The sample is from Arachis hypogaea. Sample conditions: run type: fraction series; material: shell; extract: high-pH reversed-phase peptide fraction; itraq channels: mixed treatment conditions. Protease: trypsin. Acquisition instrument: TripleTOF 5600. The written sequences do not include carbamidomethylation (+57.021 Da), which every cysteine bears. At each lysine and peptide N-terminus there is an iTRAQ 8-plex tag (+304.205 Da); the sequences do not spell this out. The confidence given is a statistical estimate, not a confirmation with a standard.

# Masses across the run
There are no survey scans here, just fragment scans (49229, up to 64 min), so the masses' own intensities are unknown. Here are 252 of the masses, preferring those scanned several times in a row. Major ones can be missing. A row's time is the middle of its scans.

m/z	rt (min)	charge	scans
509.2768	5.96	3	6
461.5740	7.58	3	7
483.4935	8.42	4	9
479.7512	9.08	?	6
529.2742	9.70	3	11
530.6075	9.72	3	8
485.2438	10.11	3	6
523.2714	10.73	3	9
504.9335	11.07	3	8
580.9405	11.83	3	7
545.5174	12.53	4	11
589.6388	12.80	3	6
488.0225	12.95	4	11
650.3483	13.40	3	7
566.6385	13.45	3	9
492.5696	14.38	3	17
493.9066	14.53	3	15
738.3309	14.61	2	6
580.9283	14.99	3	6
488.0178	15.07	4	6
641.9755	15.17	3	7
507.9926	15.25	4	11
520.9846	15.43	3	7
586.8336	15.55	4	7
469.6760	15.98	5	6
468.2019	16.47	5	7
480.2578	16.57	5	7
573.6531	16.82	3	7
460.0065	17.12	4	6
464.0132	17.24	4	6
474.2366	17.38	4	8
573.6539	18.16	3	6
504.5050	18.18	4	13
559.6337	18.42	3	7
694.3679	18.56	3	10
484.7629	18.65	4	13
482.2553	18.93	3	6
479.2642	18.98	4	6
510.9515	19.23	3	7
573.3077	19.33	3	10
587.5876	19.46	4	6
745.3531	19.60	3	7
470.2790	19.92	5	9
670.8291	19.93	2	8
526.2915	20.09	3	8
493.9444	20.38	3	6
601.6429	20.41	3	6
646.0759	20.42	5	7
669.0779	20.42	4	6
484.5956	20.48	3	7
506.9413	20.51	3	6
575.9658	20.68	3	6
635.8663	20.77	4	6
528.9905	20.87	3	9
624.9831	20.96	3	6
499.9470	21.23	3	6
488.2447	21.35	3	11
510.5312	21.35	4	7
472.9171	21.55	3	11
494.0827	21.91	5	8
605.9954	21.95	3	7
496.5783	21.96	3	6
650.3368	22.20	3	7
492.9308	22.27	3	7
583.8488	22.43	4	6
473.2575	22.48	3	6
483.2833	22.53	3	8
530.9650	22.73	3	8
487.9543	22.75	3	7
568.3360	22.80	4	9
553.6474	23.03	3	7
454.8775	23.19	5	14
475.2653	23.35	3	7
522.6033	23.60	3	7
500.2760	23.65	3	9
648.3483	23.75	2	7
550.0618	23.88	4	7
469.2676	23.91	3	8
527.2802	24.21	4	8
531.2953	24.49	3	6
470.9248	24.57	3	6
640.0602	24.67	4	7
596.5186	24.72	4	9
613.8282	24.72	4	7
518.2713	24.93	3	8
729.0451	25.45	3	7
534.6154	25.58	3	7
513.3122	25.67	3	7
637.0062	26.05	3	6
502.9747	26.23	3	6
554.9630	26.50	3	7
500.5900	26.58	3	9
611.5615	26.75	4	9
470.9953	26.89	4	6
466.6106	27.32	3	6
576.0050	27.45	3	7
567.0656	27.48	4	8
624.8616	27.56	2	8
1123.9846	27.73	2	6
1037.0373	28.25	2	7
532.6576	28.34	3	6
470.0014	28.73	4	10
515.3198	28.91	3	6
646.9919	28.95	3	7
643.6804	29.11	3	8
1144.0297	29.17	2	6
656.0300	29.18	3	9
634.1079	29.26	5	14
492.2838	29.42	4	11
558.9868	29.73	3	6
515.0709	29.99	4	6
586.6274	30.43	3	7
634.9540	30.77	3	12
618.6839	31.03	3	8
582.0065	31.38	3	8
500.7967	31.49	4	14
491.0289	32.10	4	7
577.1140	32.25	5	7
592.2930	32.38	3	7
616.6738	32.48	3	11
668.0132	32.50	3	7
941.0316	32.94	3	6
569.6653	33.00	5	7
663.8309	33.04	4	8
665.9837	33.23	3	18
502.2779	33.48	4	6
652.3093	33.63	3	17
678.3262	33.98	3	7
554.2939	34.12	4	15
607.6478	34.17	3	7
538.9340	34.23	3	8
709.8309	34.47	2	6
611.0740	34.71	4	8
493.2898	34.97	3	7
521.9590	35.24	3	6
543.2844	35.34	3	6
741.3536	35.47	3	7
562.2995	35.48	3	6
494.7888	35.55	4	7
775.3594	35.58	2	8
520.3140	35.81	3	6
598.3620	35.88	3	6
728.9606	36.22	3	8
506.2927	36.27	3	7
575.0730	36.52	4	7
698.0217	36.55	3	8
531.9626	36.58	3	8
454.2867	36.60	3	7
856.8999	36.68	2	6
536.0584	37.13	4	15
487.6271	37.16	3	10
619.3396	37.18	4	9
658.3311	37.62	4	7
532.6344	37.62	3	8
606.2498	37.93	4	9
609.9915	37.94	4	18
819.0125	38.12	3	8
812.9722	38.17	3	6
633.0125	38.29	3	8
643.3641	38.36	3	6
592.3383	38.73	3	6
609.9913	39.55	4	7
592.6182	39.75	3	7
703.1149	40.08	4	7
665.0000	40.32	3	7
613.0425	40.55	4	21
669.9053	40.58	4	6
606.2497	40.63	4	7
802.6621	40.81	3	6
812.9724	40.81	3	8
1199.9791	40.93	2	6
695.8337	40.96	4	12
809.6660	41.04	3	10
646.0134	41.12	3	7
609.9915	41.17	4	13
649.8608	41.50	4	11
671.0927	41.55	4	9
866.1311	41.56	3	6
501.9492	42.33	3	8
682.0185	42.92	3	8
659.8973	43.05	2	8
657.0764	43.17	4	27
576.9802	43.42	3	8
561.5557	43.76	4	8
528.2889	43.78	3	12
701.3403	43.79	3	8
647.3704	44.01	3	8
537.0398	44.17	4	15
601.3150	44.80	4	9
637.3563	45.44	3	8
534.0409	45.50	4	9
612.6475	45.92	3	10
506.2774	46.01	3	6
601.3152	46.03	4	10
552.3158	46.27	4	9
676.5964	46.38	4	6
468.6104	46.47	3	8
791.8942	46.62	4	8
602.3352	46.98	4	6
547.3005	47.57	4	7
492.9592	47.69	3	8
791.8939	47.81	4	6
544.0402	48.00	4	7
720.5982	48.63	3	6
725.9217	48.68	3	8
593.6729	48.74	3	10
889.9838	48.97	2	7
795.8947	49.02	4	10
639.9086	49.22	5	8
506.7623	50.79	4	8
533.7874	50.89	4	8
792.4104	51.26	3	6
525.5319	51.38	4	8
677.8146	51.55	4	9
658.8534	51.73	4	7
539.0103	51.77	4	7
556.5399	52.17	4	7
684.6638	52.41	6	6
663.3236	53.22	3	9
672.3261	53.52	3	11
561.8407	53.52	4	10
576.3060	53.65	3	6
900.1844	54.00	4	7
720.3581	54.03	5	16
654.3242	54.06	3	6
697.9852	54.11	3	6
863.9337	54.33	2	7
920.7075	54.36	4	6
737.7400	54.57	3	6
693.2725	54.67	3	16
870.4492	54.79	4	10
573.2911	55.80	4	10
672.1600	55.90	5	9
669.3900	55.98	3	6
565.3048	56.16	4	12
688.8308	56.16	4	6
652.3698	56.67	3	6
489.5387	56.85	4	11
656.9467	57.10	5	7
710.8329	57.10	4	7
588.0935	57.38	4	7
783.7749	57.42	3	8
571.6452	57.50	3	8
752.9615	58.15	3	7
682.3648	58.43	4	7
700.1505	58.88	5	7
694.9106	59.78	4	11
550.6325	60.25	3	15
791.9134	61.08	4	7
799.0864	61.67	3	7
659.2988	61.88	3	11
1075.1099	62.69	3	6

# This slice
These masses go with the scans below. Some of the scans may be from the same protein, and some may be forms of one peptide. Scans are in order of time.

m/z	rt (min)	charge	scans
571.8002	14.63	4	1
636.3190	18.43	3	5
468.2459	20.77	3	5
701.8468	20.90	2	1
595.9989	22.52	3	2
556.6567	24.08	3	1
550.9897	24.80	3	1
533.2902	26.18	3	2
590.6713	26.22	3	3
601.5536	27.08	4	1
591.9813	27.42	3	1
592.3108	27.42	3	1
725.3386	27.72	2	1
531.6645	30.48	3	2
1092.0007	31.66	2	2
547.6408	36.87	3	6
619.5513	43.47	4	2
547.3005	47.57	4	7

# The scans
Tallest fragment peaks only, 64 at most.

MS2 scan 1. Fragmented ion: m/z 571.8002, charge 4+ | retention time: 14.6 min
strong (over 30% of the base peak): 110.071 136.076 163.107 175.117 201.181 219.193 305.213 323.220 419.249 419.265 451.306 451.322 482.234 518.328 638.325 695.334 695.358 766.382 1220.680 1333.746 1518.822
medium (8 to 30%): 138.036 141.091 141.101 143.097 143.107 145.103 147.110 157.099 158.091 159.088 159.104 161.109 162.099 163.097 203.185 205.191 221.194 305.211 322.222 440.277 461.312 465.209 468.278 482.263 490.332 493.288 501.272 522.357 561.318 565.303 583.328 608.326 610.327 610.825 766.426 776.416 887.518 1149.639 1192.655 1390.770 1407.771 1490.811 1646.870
Proposed sequence: YGSGGGRPLALGQAGGVGYSR (prob. 0.99)
From: Eukaryotic translation initiation factor 3 subunit C (Ahy_A06g030744, A0A445CX85)
Fragment matches: 482.234 y4, 695.358 y7, 136.076 imm(Y), 1333.746 b11, 766.382 y8, 1518.822 b13, 175.117 y1, 1220.680 b10, 638.325 y6, 610.825 b10++, 1390.770 b12, 305.211 cleaved tag, 1192.655 a10, 468.278 b1, 501.272 y15+++, 440.277 a1, 158.091 y1-NH3, 465.209 y4-NH3, 1149.639 b9, 1646.870 b15

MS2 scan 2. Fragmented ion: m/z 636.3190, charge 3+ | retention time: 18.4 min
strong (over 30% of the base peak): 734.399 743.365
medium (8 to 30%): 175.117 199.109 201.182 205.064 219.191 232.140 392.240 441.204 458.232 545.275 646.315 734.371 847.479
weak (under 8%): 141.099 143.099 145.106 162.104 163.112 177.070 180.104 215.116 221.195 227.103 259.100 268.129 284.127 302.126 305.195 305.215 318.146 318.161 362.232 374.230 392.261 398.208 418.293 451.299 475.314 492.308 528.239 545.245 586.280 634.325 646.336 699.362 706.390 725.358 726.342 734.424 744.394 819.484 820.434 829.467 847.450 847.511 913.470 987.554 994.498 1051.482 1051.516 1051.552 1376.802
Proposed sequence: SQDVIM(+15.99)GLPTSPEGR (prob. 0.99)
From: Aminopeptidase (Ahy_A07g033251, A0A445C8Y0)
Fragment matches: 743.365 y7, 734.399 b4, 847.479 b5, 441.204 y4-NH3, 232.140 y2, 458.232 y4, 545.275 y5, 646.315 y6, 205.064 internal M(+15.99)G, 175.117 y1, 392.240 b1, 199.109 internal PT, 1051.552 b7, 726.342 y7-NH3, 227.103 internal PE, 913.470 y9, 177.070 internal M(+15.99)G-CO, 318.146 internal IM(+15.99)G, 305.215 cleaved tag, 528.239 y5-NH3, 994.498 b6, 215.116 y2-NH3, 725.358 y7-H2O, 819.484 a5, 284.127 internal PEG, 492.308 a2, 829.467 b5-H2O

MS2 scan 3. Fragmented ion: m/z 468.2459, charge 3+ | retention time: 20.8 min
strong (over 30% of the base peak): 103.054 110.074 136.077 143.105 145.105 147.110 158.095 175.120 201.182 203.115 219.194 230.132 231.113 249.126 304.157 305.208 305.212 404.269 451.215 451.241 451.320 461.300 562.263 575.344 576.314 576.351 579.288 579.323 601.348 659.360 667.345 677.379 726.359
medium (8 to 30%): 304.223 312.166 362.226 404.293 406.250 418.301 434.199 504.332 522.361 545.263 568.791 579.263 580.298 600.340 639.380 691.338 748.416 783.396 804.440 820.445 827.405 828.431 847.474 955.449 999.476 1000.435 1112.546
Proposed sequence: VGDTFQFER (prob. 0.99)
From: a variant or close relative of glutamine--tRNA ligase (Ahy_B09g099860, A0A444XUY1)
Fragment matches: 576.314 b3, 579.288 y4, 175.120 y1, 304.157 y2, 677.379 b4, 305.212 cleaved tag, 562.263 y4-NH3, 404.269 b1, 451.241 y3, 659.360 b4-H2O, 461.300 b2, 158.095 y1-NH3, 726.359 y5, 827.405 y6, 434.199 y3-NH3, 580.298 y4 iso1, 999.476 y8

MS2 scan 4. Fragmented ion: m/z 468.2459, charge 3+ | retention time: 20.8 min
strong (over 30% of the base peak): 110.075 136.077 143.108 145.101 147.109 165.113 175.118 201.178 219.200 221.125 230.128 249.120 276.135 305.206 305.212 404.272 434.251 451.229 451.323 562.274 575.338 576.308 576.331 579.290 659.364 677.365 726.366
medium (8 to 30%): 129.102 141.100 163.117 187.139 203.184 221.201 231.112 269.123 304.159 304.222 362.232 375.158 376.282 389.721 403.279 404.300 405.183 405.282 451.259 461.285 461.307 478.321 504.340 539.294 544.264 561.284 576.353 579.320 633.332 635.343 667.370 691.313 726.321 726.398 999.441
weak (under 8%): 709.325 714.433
Same precursor as scan 3 and at about the same time. The peaks in common include scan 3's b1, b2, b4, y1, y2, y4 and y5.
Proposed sequence: VGDTFQFER (prob. 0.99)
From: a variant or close relative of glutamine--tRNA ligase (Ahy_B09g099860, A0A444XUY1)
Fragment matches: 576.331 b3, 175.118 y1, 579.290 y4, 451.229 y3, 562.274 y4-NH3, 305.212 cleaved tag, 677.365 b4, 726.366 y5, 404.272 b1, 659.364 b4-H2O, 461.307 b2, 999.441 y8, 304.159 y2, 376.282 a1, 561.284 y4-H2O, 709.325 y5-NH3

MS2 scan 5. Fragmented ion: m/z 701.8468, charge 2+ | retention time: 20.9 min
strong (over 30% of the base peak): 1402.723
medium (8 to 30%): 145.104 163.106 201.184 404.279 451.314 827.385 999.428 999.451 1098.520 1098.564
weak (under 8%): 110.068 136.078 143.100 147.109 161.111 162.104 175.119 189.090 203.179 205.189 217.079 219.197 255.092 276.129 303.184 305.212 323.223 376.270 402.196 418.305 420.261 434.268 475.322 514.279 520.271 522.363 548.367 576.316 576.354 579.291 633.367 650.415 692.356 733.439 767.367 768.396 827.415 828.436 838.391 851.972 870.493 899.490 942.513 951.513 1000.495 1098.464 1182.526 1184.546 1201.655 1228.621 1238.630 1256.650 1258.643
Same neutral mass as scan 3, at another charge and at about the same time. The peaks in common include that scan's b1, y1, y4 and y6.
Proposed sequence: VGDTFQFER (prob. 0.90)
From: a variant or close relative of glutamine--tRNA ligase (Ahy_B09g099860, A0A444XUY1)
Fragment matches: 1402.723 precursor, 999.451 y8, 404.279 b1, 305.212 cleaved tag, 1228.621 b8, 175.119 y1, 579.291 y4, 827.415 y6

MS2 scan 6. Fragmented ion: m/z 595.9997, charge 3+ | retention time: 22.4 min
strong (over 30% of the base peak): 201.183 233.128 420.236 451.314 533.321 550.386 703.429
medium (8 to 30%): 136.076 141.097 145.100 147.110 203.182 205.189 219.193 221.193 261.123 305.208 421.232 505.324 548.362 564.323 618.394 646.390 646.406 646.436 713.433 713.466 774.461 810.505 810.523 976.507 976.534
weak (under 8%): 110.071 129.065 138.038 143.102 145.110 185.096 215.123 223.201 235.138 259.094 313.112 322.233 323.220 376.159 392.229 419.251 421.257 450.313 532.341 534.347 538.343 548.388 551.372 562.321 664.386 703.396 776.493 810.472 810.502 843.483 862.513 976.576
Proposed sequence: DLLGASDPYVK (prob. 0.99)
From: Synaptotagmin (Ahy_A03g016421, A0A445E374)
Fragment matches: 420.236 b1, 533.321 b2, 451.314 y1, 703.429 b4, 233.128 internal PY-CO, 550.386 y2, 136.076 imm(Y), 646.406 b3, 976.534 b7, 505.324 a2, 261.123 internal PY, 774.461 b5, 305.208 cleaved tag, 810.502 y4, 843.483 b6-H2O, 129.065 internal GA

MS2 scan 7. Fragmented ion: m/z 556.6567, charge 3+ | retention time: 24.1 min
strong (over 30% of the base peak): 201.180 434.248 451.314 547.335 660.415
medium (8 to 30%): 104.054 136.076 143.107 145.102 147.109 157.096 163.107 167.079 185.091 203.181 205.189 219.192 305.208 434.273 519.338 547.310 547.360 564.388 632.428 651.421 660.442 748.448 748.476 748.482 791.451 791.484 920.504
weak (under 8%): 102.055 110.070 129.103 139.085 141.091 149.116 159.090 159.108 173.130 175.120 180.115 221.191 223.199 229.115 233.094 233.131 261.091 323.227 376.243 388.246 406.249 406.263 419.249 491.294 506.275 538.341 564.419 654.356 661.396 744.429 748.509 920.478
Proposed sequence: ELIMEPSIK (prob. 0.99)
From: Synaptotagmin (Ahy_A03g016421, A0A445E374)
Fragment matches: 547.335 b2, 434.248 b1, 451.314 y1, 660.415 b3, 748.482 y4, 651.421 y3, 791.451 b4, 434.273 y1-NH3, 519.338 a2, 920.504 b5, 185.091 internal PS, 547.360 y2-NH3, 632.428 a3, 305.208 cleaved tag, 104.054 imm(M), 167.079 internal PS-H2O, 564.388 y2, 157.096 internal PS-CO, 261.091 internal ME, 406.263 a1, 102.055 imm(E), 233.094 internal ME-CO

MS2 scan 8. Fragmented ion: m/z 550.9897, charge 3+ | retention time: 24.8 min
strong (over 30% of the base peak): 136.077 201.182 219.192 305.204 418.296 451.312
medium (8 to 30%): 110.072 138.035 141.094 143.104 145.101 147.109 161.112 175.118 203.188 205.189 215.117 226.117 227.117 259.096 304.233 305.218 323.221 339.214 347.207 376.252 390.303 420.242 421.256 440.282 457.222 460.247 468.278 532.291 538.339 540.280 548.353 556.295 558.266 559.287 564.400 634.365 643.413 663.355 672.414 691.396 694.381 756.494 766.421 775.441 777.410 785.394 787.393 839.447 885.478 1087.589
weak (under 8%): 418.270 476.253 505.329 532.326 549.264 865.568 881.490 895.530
Proposed sequence: IPQLSEDIK (prob. 0.99)
From: Mechanosensitive ion channel MscS domain-containing protein (Ahy_B02g057359, A0A445AC52)
Fragment matches: 451.312 y1, 418.296 b1, 564.400 y2, 643.413 b3, 390.303 a1, 756.494 b4, 1087.589 b7, 895.530 y5

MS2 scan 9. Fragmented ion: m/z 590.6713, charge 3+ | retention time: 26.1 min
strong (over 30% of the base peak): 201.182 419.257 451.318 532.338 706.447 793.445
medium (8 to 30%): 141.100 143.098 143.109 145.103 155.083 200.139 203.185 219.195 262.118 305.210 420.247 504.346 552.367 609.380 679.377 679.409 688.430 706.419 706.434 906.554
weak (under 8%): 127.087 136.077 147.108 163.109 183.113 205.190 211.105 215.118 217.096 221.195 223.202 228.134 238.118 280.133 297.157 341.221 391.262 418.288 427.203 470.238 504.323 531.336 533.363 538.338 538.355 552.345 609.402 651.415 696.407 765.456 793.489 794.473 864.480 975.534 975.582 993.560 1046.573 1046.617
Proposed sequence: NIFNLSAPGTK (prob. 0.99)
From: ACT domain-containing protein (Ahy_B03g068763, A0A445AAT5)
Fragment matches: 419.257 b1, 532.338 b2, 793.445 b4, 451.318 y1, 609.380 y3, 504.346 a2, 679.409 b3, 706.434 y4, 688.430 y4-H2O, 155.083 internal PG, 305.210 cleaved tag, 906.554 b5, 262.118 internal FN, 552.367 y2, 200.139 internal NL-CO, 228.134 internal NL, 651.415 a3, 391.262 a1, 975.534 b6-H2O, 127.087 internal PG-CO, 765.456 a4, 864.480 y6, 993.560 b6, 1046.573 b7-H2O

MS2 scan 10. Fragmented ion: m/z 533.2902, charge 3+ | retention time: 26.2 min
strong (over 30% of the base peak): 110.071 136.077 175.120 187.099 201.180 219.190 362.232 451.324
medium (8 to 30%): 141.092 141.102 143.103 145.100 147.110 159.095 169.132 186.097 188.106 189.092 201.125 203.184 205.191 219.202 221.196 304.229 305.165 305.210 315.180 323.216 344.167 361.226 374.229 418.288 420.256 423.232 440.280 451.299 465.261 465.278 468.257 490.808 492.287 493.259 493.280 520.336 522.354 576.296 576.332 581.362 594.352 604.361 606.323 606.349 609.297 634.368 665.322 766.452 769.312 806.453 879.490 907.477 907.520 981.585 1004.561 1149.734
Proposed sequence: GMTPTSINAFVR (prob. 0.99)
From: glutamine--tRNA ligase (Ahy_B09g099860, A0A444XUY1)
Fragment matches: 362.232 b1, 175.120 y1, 606.349 y5, 493.280 b2, 1004.561 y9, 305.210 cleaved tag, 806.453 y7, 465.278 a2, 576.296 b3-H2O, 492.287 y4, 879.490 b6, 907.520 y8

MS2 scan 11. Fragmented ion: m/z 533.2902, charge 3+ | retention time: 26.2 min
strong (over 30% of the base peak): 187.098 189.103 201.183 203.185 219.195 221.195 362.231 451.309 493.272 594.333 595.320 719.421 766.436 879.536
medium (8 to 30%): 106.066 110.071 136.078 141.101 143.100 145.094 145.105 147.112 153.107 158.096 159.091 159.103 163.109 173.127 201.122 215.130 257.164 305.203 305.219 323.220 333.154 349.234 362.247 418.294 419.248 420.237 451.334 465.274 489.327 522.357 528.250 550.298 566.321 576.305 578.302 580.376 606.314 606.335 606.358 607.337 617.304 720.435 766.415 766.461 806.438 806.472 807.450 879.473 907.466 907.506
The same precursor as scan 10 and at about the same time. Recurring here: that scan's b1, b2, b6, y5, y7 and y8.
Proposed sequence: GMTPTSINAFVR (prob. 0.99)
From: glutamine--tRNA ligase (Ahy_B09g099860, A0A444XUY1)
Fragment matches: 362.231 b1, 493.272 b2, 719.421 y6, 594.333 b3, 465.274 a2, 606.335 y5, 566.321 a3, 576.305 b3-H2O, 333.154 internal NAF, 257.164 y2-NH3, 158.096 y1-NH3, 879.473 b6, 806.438 y7, 907.506 y8, 720.435 y6 iso1

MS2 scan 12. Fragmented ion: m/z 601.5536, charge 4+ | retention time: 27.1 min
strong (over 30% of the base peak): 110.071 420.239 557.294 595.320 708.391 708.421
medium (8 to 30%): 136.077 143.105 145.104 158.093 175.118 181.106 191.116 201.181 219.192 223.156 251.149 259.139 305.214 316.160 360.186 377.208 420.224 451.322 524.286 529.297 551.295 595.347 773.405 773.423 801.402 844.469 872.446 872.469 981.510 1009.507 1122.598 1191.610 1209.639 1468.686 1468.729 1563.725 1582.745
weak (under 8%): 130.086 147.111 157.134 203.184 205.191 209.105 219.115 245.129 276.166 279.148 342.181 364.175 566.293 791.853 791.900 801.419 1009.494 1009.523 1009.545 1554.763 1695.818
Proposed sequence: DHPFAHLSGSDNIIAFTTR (prob. 0.99)
From: ACT domain-containing protein (Ahy_B03g068763, A0A445AAT5)
Fragment matches: 595.320 y5, 420.239 b1, 557.294 b2, 110.071 imm(H), 708.391 y6, 524.286 y4, 981.510 a6, 1582.745 b12, 872.446 b5, 175.118 y1, 305.214 cleaved tag, 377.208 y3, 1191.610 b8-H2O, 1468.729 b11, 251.149 internal HL, 360.186 y3-NH3, 529.297 a2, 158.093 y1-NH3, 259.139 y2-NH3, 1122.598 b7, 191.116 internal FA-CO, 844.469 a5, 316.160 internal PFA, 773.423 a4, 181.106 internal AH-CO, 223.156 internal HL-CO, 1209.639 b8, 1695.818 b13, 245.129 internal PF, 219.115 internal FA, 1554.763 a12, 791.900 b12++, 1009.523 b6, 279.148 b2++, 801.419 b4, 276.166 y2, 209.105 internal AH

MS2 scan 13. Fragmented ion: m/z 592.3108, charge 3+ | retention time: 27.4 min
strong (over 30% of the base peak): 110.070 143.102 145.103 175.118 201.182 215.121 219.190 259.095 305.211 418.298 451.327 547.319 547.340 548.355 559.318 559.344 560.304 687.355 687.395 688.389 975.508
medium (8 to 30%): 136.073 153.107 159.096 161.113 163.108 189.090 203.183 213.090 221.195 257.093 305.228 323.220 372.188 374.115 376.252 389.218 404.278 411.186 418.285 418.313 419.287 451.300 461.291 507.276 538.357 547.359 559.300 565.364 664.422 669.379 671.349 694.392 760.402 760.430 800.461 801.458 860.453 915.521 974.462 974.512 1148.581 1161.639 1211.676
Proposed sequence: IEPDTN(+0.98)LQGLVDR (prob. 0.55); IEPDTNLQ(+0.98)GLVDR (prob. 0.20); IEPDTNLQGLVDR with an M+1 precursor (prob. 0.15)
From: RING-type domain-containing protein (Ahy_B10g106212, A0A444XA30)
Fragment matches, taking the likeliest candidate: 547.340 b2, 559.318 y5, 975.508 b6, 175.118 y1, 687.395 y6, 305.211 cleaved tag, 418.298 b1, 389.218 y3, 915.521 y8, 669.379 y6-H2O, 801.458 y7 iso1, 860.453 b5, 800.461 y7, 372.188 y3-NH3

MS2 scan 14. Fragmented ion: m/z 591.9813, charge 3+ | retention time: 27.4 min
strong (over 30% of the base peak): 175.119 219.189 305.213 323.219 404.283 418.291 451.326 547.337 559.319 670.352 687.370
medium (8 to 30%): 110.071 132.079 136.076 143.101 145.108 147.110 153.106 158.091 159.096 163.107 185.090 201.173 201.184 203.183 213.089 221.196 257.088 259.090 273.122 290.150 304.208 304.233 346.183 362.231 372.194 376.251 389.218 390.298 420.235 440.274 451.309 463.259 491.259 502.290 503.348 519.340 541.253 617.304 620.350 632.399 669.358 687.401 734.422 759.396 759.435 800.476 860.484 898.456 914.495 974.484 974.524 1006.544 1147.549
Proposed sequence: IEPDTNLQGLVDR (prob. 0.99)
From: RING-type domain-containing protein (Ahy_B10g106212, A0A444XA30)
Fragment matches: 547.337 b2, 418.291 b1, 559.319 y5, 175.119 y1, 687.370 y6, 670.352 y6-NH3, 305.213 cleaved tag, 974.524 b6, 519.340 a2, 273.122 y2-NH3, 158.091 y1-NH3, 213.089 internal PD, 800.476 y7, 914.495 y8, 389.218 y3, 185.090 internal PD-CO, 669.358 y6-H2O, 290.150 y2, 541.253 internal PDTNL, 390.298 a1, 502.290 y4, 759.435 b4, 860.484 b5, 372.194 y3-NH3

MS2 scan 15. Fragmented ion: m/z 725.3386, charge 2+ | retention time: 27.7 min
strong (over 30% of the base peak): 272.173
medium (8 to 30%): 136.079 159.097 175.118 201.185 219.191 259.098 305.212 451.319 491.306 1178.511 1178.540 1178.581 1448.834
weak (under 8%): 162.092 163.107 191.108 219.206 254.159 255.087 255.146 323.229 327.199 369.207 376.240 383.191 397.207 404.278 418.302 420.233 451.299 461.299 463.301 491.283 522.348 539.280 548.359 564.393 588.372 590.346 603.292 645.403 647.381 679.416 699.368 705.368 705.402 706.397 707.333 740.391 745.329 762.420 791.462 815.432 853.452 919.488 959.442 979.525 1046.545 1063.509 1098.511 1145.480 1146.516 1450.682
Proposed sequence: WVDGWDDPR (prob. 0.99)
From: glutamine--tRNA ligase (Ahy_B09g099860, A0A444XUY1)
Fragment matches: 272.173 y2, 1178.540 b7, 175.118 y1, 305.212 cleaved tag, 590.346 b2, 491.283 b1, 255.146 y2-NH3, 254.159 y2-H2O, 745.329 y6, 463.301 a1, 705.402 b3, 762.420 b4, 1063.509 b6, 959.442 y8

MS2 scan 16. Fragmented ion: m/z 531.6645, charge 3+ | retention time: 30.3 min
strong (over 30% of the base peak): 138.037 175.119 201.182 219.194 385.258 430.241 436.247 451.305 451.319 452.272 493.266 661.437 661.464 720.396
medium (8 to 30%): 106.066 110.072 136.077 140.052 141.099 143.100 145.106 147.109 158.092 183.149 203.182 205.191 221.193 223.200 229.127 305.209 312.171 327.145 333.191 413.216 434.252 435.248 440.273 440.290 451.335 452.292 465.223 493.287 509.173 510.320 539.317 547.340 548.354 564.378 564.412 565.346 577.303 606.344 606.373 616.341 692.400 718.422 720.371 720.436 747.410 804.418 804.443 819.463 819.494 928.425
Proposed sequence: MGINVIPLK (prob. 0.99)
From: Synaptotagmin (Ahy_A03g016421, A0A445E374)
Fragment matches: 720.396 b4, 661.464 y3, 436.247 b1, 451.319 y1, 493.266 b2, 305.209 cleaved tag, 819.463 b5, 564.412 y2, 606.373 b3, 692.400 a4, 440.290 internal INVI

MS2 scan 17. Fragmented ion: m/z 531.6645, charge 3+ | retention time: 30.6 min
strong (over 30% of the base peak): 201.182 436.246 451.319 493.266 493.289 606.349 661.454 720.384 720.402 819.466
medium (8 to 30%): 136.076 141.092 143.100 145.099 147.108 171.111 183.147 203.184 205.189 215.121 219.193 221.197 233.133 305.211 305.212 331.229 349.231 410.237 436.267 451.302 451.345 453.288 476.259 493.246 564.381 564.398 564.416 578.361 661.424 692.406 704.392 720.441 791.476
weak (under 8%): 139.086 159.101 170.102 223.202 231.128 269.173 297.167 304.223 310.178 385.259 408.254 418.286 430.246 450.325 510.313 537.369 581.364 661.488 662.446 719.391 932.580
The same precursor as scan 16 and at about the same time. Shared peaks include scan 16's b1, b2, b4, b5, y1, y2 and y3.
Proposed sequence: MGINVIPLK (prob. 0.99)
From: Synaptotagmin (Ahy_A03g016421, A0A445E374)
Fragment matches: 720.402 b4, 819.466 b5, 661.454 y3, 493.266 b2, 451.319 y1, 606.349 b3, 436.246 b1, 305.211 cleaved tag, 564.398 y2, 331.229 y3++, 692.406 a4, 791.476 a5, 578.361 a3, 932.580 b6, 662.446 y3 iso1, 408.254 a1

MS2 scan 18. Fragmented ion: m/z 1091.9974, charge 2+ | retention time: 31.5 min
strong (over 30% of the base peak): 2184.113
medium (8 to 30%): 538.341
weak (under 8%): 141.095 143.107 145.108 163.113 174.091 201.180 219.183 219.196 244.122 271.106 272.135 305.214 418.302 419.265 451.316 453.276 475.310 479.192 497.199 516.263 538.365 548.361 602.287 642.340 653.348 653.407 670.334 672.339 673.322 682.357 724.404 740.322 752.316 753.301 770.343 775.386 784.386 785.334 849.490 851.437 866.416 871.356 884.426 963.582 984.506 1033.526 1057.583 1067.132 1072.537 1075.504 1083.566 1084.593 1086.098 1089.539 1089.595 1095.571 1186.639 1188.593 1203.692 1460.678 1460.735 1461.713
Proposed sequence: unknown

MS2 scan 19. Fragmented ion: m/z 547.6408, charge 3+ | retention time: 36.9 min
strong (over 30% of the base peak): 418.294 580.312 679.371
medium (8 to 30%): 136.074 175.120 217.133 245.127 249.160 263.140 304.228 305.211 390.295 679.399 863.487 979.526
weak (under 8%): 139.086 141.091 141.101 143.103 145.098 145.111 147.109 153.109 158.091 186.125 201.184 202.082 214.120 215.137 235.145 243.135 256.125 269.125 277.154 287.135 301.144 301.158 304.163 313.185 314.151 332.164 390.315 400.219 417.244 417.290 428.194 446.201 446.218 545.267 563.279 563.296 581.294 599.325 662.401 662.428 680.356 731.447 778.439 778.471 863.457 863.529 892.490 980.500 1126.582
Proposed sequence: IPFSNVVYIER (prob. 0.99)
From: glutamine--tRNA ligase (Ahy_B09g099860, A0A444XUY1)
Fragment matches: 418.294 b1, 679.371 y5, 580.312 y4, 175.120 y1, 305.211 cleaved tag, 217.133 internal PF-CO, 136.074 imm(Y), 390.295 a1, 979.526 y8, 263.140 internal VY, 249.160 internal YI-CO, 863.487 b5, 245.127 internal PF, 417.244 y3, 202.082 internal SN, 892.490 y7, 235.145 internal VY-CO, 287.135 y2-NH3, 304.163 y2, 400.219 y3-NH3, 314.151 internal PFS-H2O, 778.439 y6, 186.125 internal NV-CO, 446.201 internal PFSN, 158.091 y1-NH3, 731.447 b4-H2O, 545.267 internal PFSNV, 332.164 internal PFS, 1126.582 y9, 214.120 internal NV, 277.154 internal YI, 563.279 y4-NH3, 243.135 internal IE, 662.428 b3, 215.137 internal IE-CO, 313.185 internal NVV

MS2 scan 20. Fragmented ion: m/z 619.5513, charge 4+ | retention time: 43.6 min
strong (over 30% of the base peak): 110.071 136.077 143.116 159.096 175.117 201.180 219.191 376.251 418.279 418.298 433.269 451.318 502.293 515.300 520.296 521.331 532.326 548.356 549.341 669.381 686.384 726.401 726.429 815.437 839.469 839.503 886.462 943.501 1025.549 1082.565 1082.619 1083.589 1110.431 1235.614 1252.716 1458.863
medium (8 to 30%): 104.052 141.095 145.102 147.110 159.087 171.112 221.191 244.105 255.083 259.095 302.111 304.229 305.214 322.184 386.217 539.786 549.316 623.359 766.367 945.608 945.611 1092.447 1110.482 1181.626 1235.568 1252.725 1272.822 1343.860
Proposed sequence: AGSMDN(+0.98)GDGIAVGWLGHPIFR (prob. 0.85); AGSMDNGDGIAVGWLGHPIFR with an M+1 precursor (prob. 0.05)
A deamidated peptide is hard to tell from a heavier isotope of the unmodified one.
From: Photosystem II CP47 reaction center protein (psbB, A0A191UJ98)
Fragment matches, taking the likeliest candidate: 726.401 y6, 520.296 b3, 376.251 b1, 532.326 y4, 1235.614 y11-NH3, 433.269 b2, 110.071 imm(H), 839.503 y7, 1082.565 y9, 502.293 b3-H2O, 669.381 y5, 1025.549 y8, 515.300 y4-NH3, 175.117 y1, 1252.716 y11, 1092.447 b9-H2O, 766.367 b5, 305.214 cleaved tag, 1110.482 b9, 1181.626 y10, 322.184 y2, 104.052 imm(M)

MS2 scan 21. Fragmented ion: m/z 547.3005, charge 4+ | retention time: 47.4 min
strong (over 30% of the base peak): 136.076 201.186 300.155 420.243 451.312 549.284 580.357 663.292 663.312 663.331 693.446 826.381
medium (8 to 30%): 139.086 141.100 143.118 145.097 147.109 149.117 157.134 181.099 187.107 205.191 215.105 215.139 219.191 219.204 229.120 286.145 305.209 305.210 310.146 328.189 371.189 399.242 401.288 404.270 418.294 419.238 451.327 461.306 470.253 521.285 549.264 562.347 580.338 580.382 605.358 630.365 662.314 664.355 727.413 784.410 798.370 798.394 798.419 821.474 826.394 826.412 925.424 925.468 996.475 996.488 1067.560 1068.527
Proposed sequence: DENYVAALDVVLEK (prob. 0.99)
From: ACT domain-containing protein (Ahy_B03g068763, A0A445AAT5)
Fragment matches: 136.076 imm(Y), 663.331 b3, 420.243 b1, 451.312 y1, 580.357 y2, 693.446 y3, 549.284 b2, 300.155 internal ALD, 371.189 internal AALD, 798.394 a4, 925.468 b5, 562.347 y2-H2O, 305.210 cleaved tag, 521.285 a2, 328.189 internal LDV, 996.488 b6, 1067.560 b7, 826.394 b4

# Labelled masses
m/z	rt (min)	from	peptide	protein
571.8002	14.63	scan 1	YGSGGGRPLALGQAGGVGYSR	Eukaryotic translation initiation factor 3 subunit C (A0A445CX85)
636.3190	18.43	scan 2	SQDVIM(+15.99)GLPTSPEGR	Aminopeptidase (A0A445C8Y0)
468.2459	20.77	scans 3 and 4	VGDTFQFER	a variant or close relative of glutamine--tRNA ligase (A0A444XUY1)
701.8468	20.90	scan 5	VGDTFQFER	a variant or close relative of glutamine--tRNA ligase (A0A444XUY1)
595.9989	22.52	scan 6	DLLGASDPYVK	Synaptotagmin (A0A445E374)
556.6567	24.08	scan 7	ELIMEPSIK	Synaptotagmin (A0A445E374)
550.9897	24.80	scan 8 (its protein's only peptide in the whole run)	IPQLSEDIK	Mechanosensitive ion channel MscS domain-containing protein (A0A445AC52) (rests on one peptide)
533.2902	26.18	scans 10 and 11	GMTPTSINAFVR	glutamine--tRNA ligase (A0A444XUY1)
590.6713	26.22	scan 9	NIFNLSAPGTK	ACT domain-containing protein (A0A445AAT5)
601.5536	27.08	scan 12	DHPFAHLSGSDNIIAFTTR	ACT domain-containing protein (A0A445AAT5)
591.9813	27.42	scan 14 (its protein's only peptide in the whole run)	IEPDTNLQGLVDR	RING-type domain-containing protein (A0A444XA30) (rests on one peptide)
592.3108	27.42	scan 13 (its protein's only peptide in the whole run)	IEPDTN(+0.98)LQGLVDR (modification uncertain)	RING-type domain-containing protein (A0A444XA30) (rests on one peptide)
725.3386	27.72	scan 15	WVDGWDDPR	glutamine--tRNA ligase (A0A444XUY1)
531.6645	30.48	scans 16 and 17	MGINVIPLK	Synaptotagmin (A0A445E374)
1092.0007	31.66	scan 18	not assigned	-
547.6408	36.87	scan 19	IPFSNVVYIER	glutamine--tRNA ligase (A0A444XUY1)
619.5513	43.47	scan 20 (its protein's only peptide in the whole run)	AGSMDN(+0.98)GDGIAVGWLGHPIFR	psbB (rests on one peptide)
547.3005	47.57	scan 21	DENYVAALDVVLEK	ACT domain-containing protein (A0A445AAT5)

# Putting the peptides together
- Scans 3, 4, 5, 10, 11, 15 and 19: 4 peptides of glutamine--tRNA ligase (Ahy_B09g099860, A0A444XUY1) or of its close relatives.
- Scans 6, 7, 16 and 17: 3 peptides of Synaptotagmin (Ahy_A03g016421, A0A445E374). These scans cover residues 139-147, 276-286 and 342-350 of its 537 residues.
- Scans 9, 12 and 21: 3 peptides of ACT domain-containing protein (Ahy_B03g068763, A0A445AAT5). These scans cover residues 147-160, 385-395 and 876-894 of its 932 residues.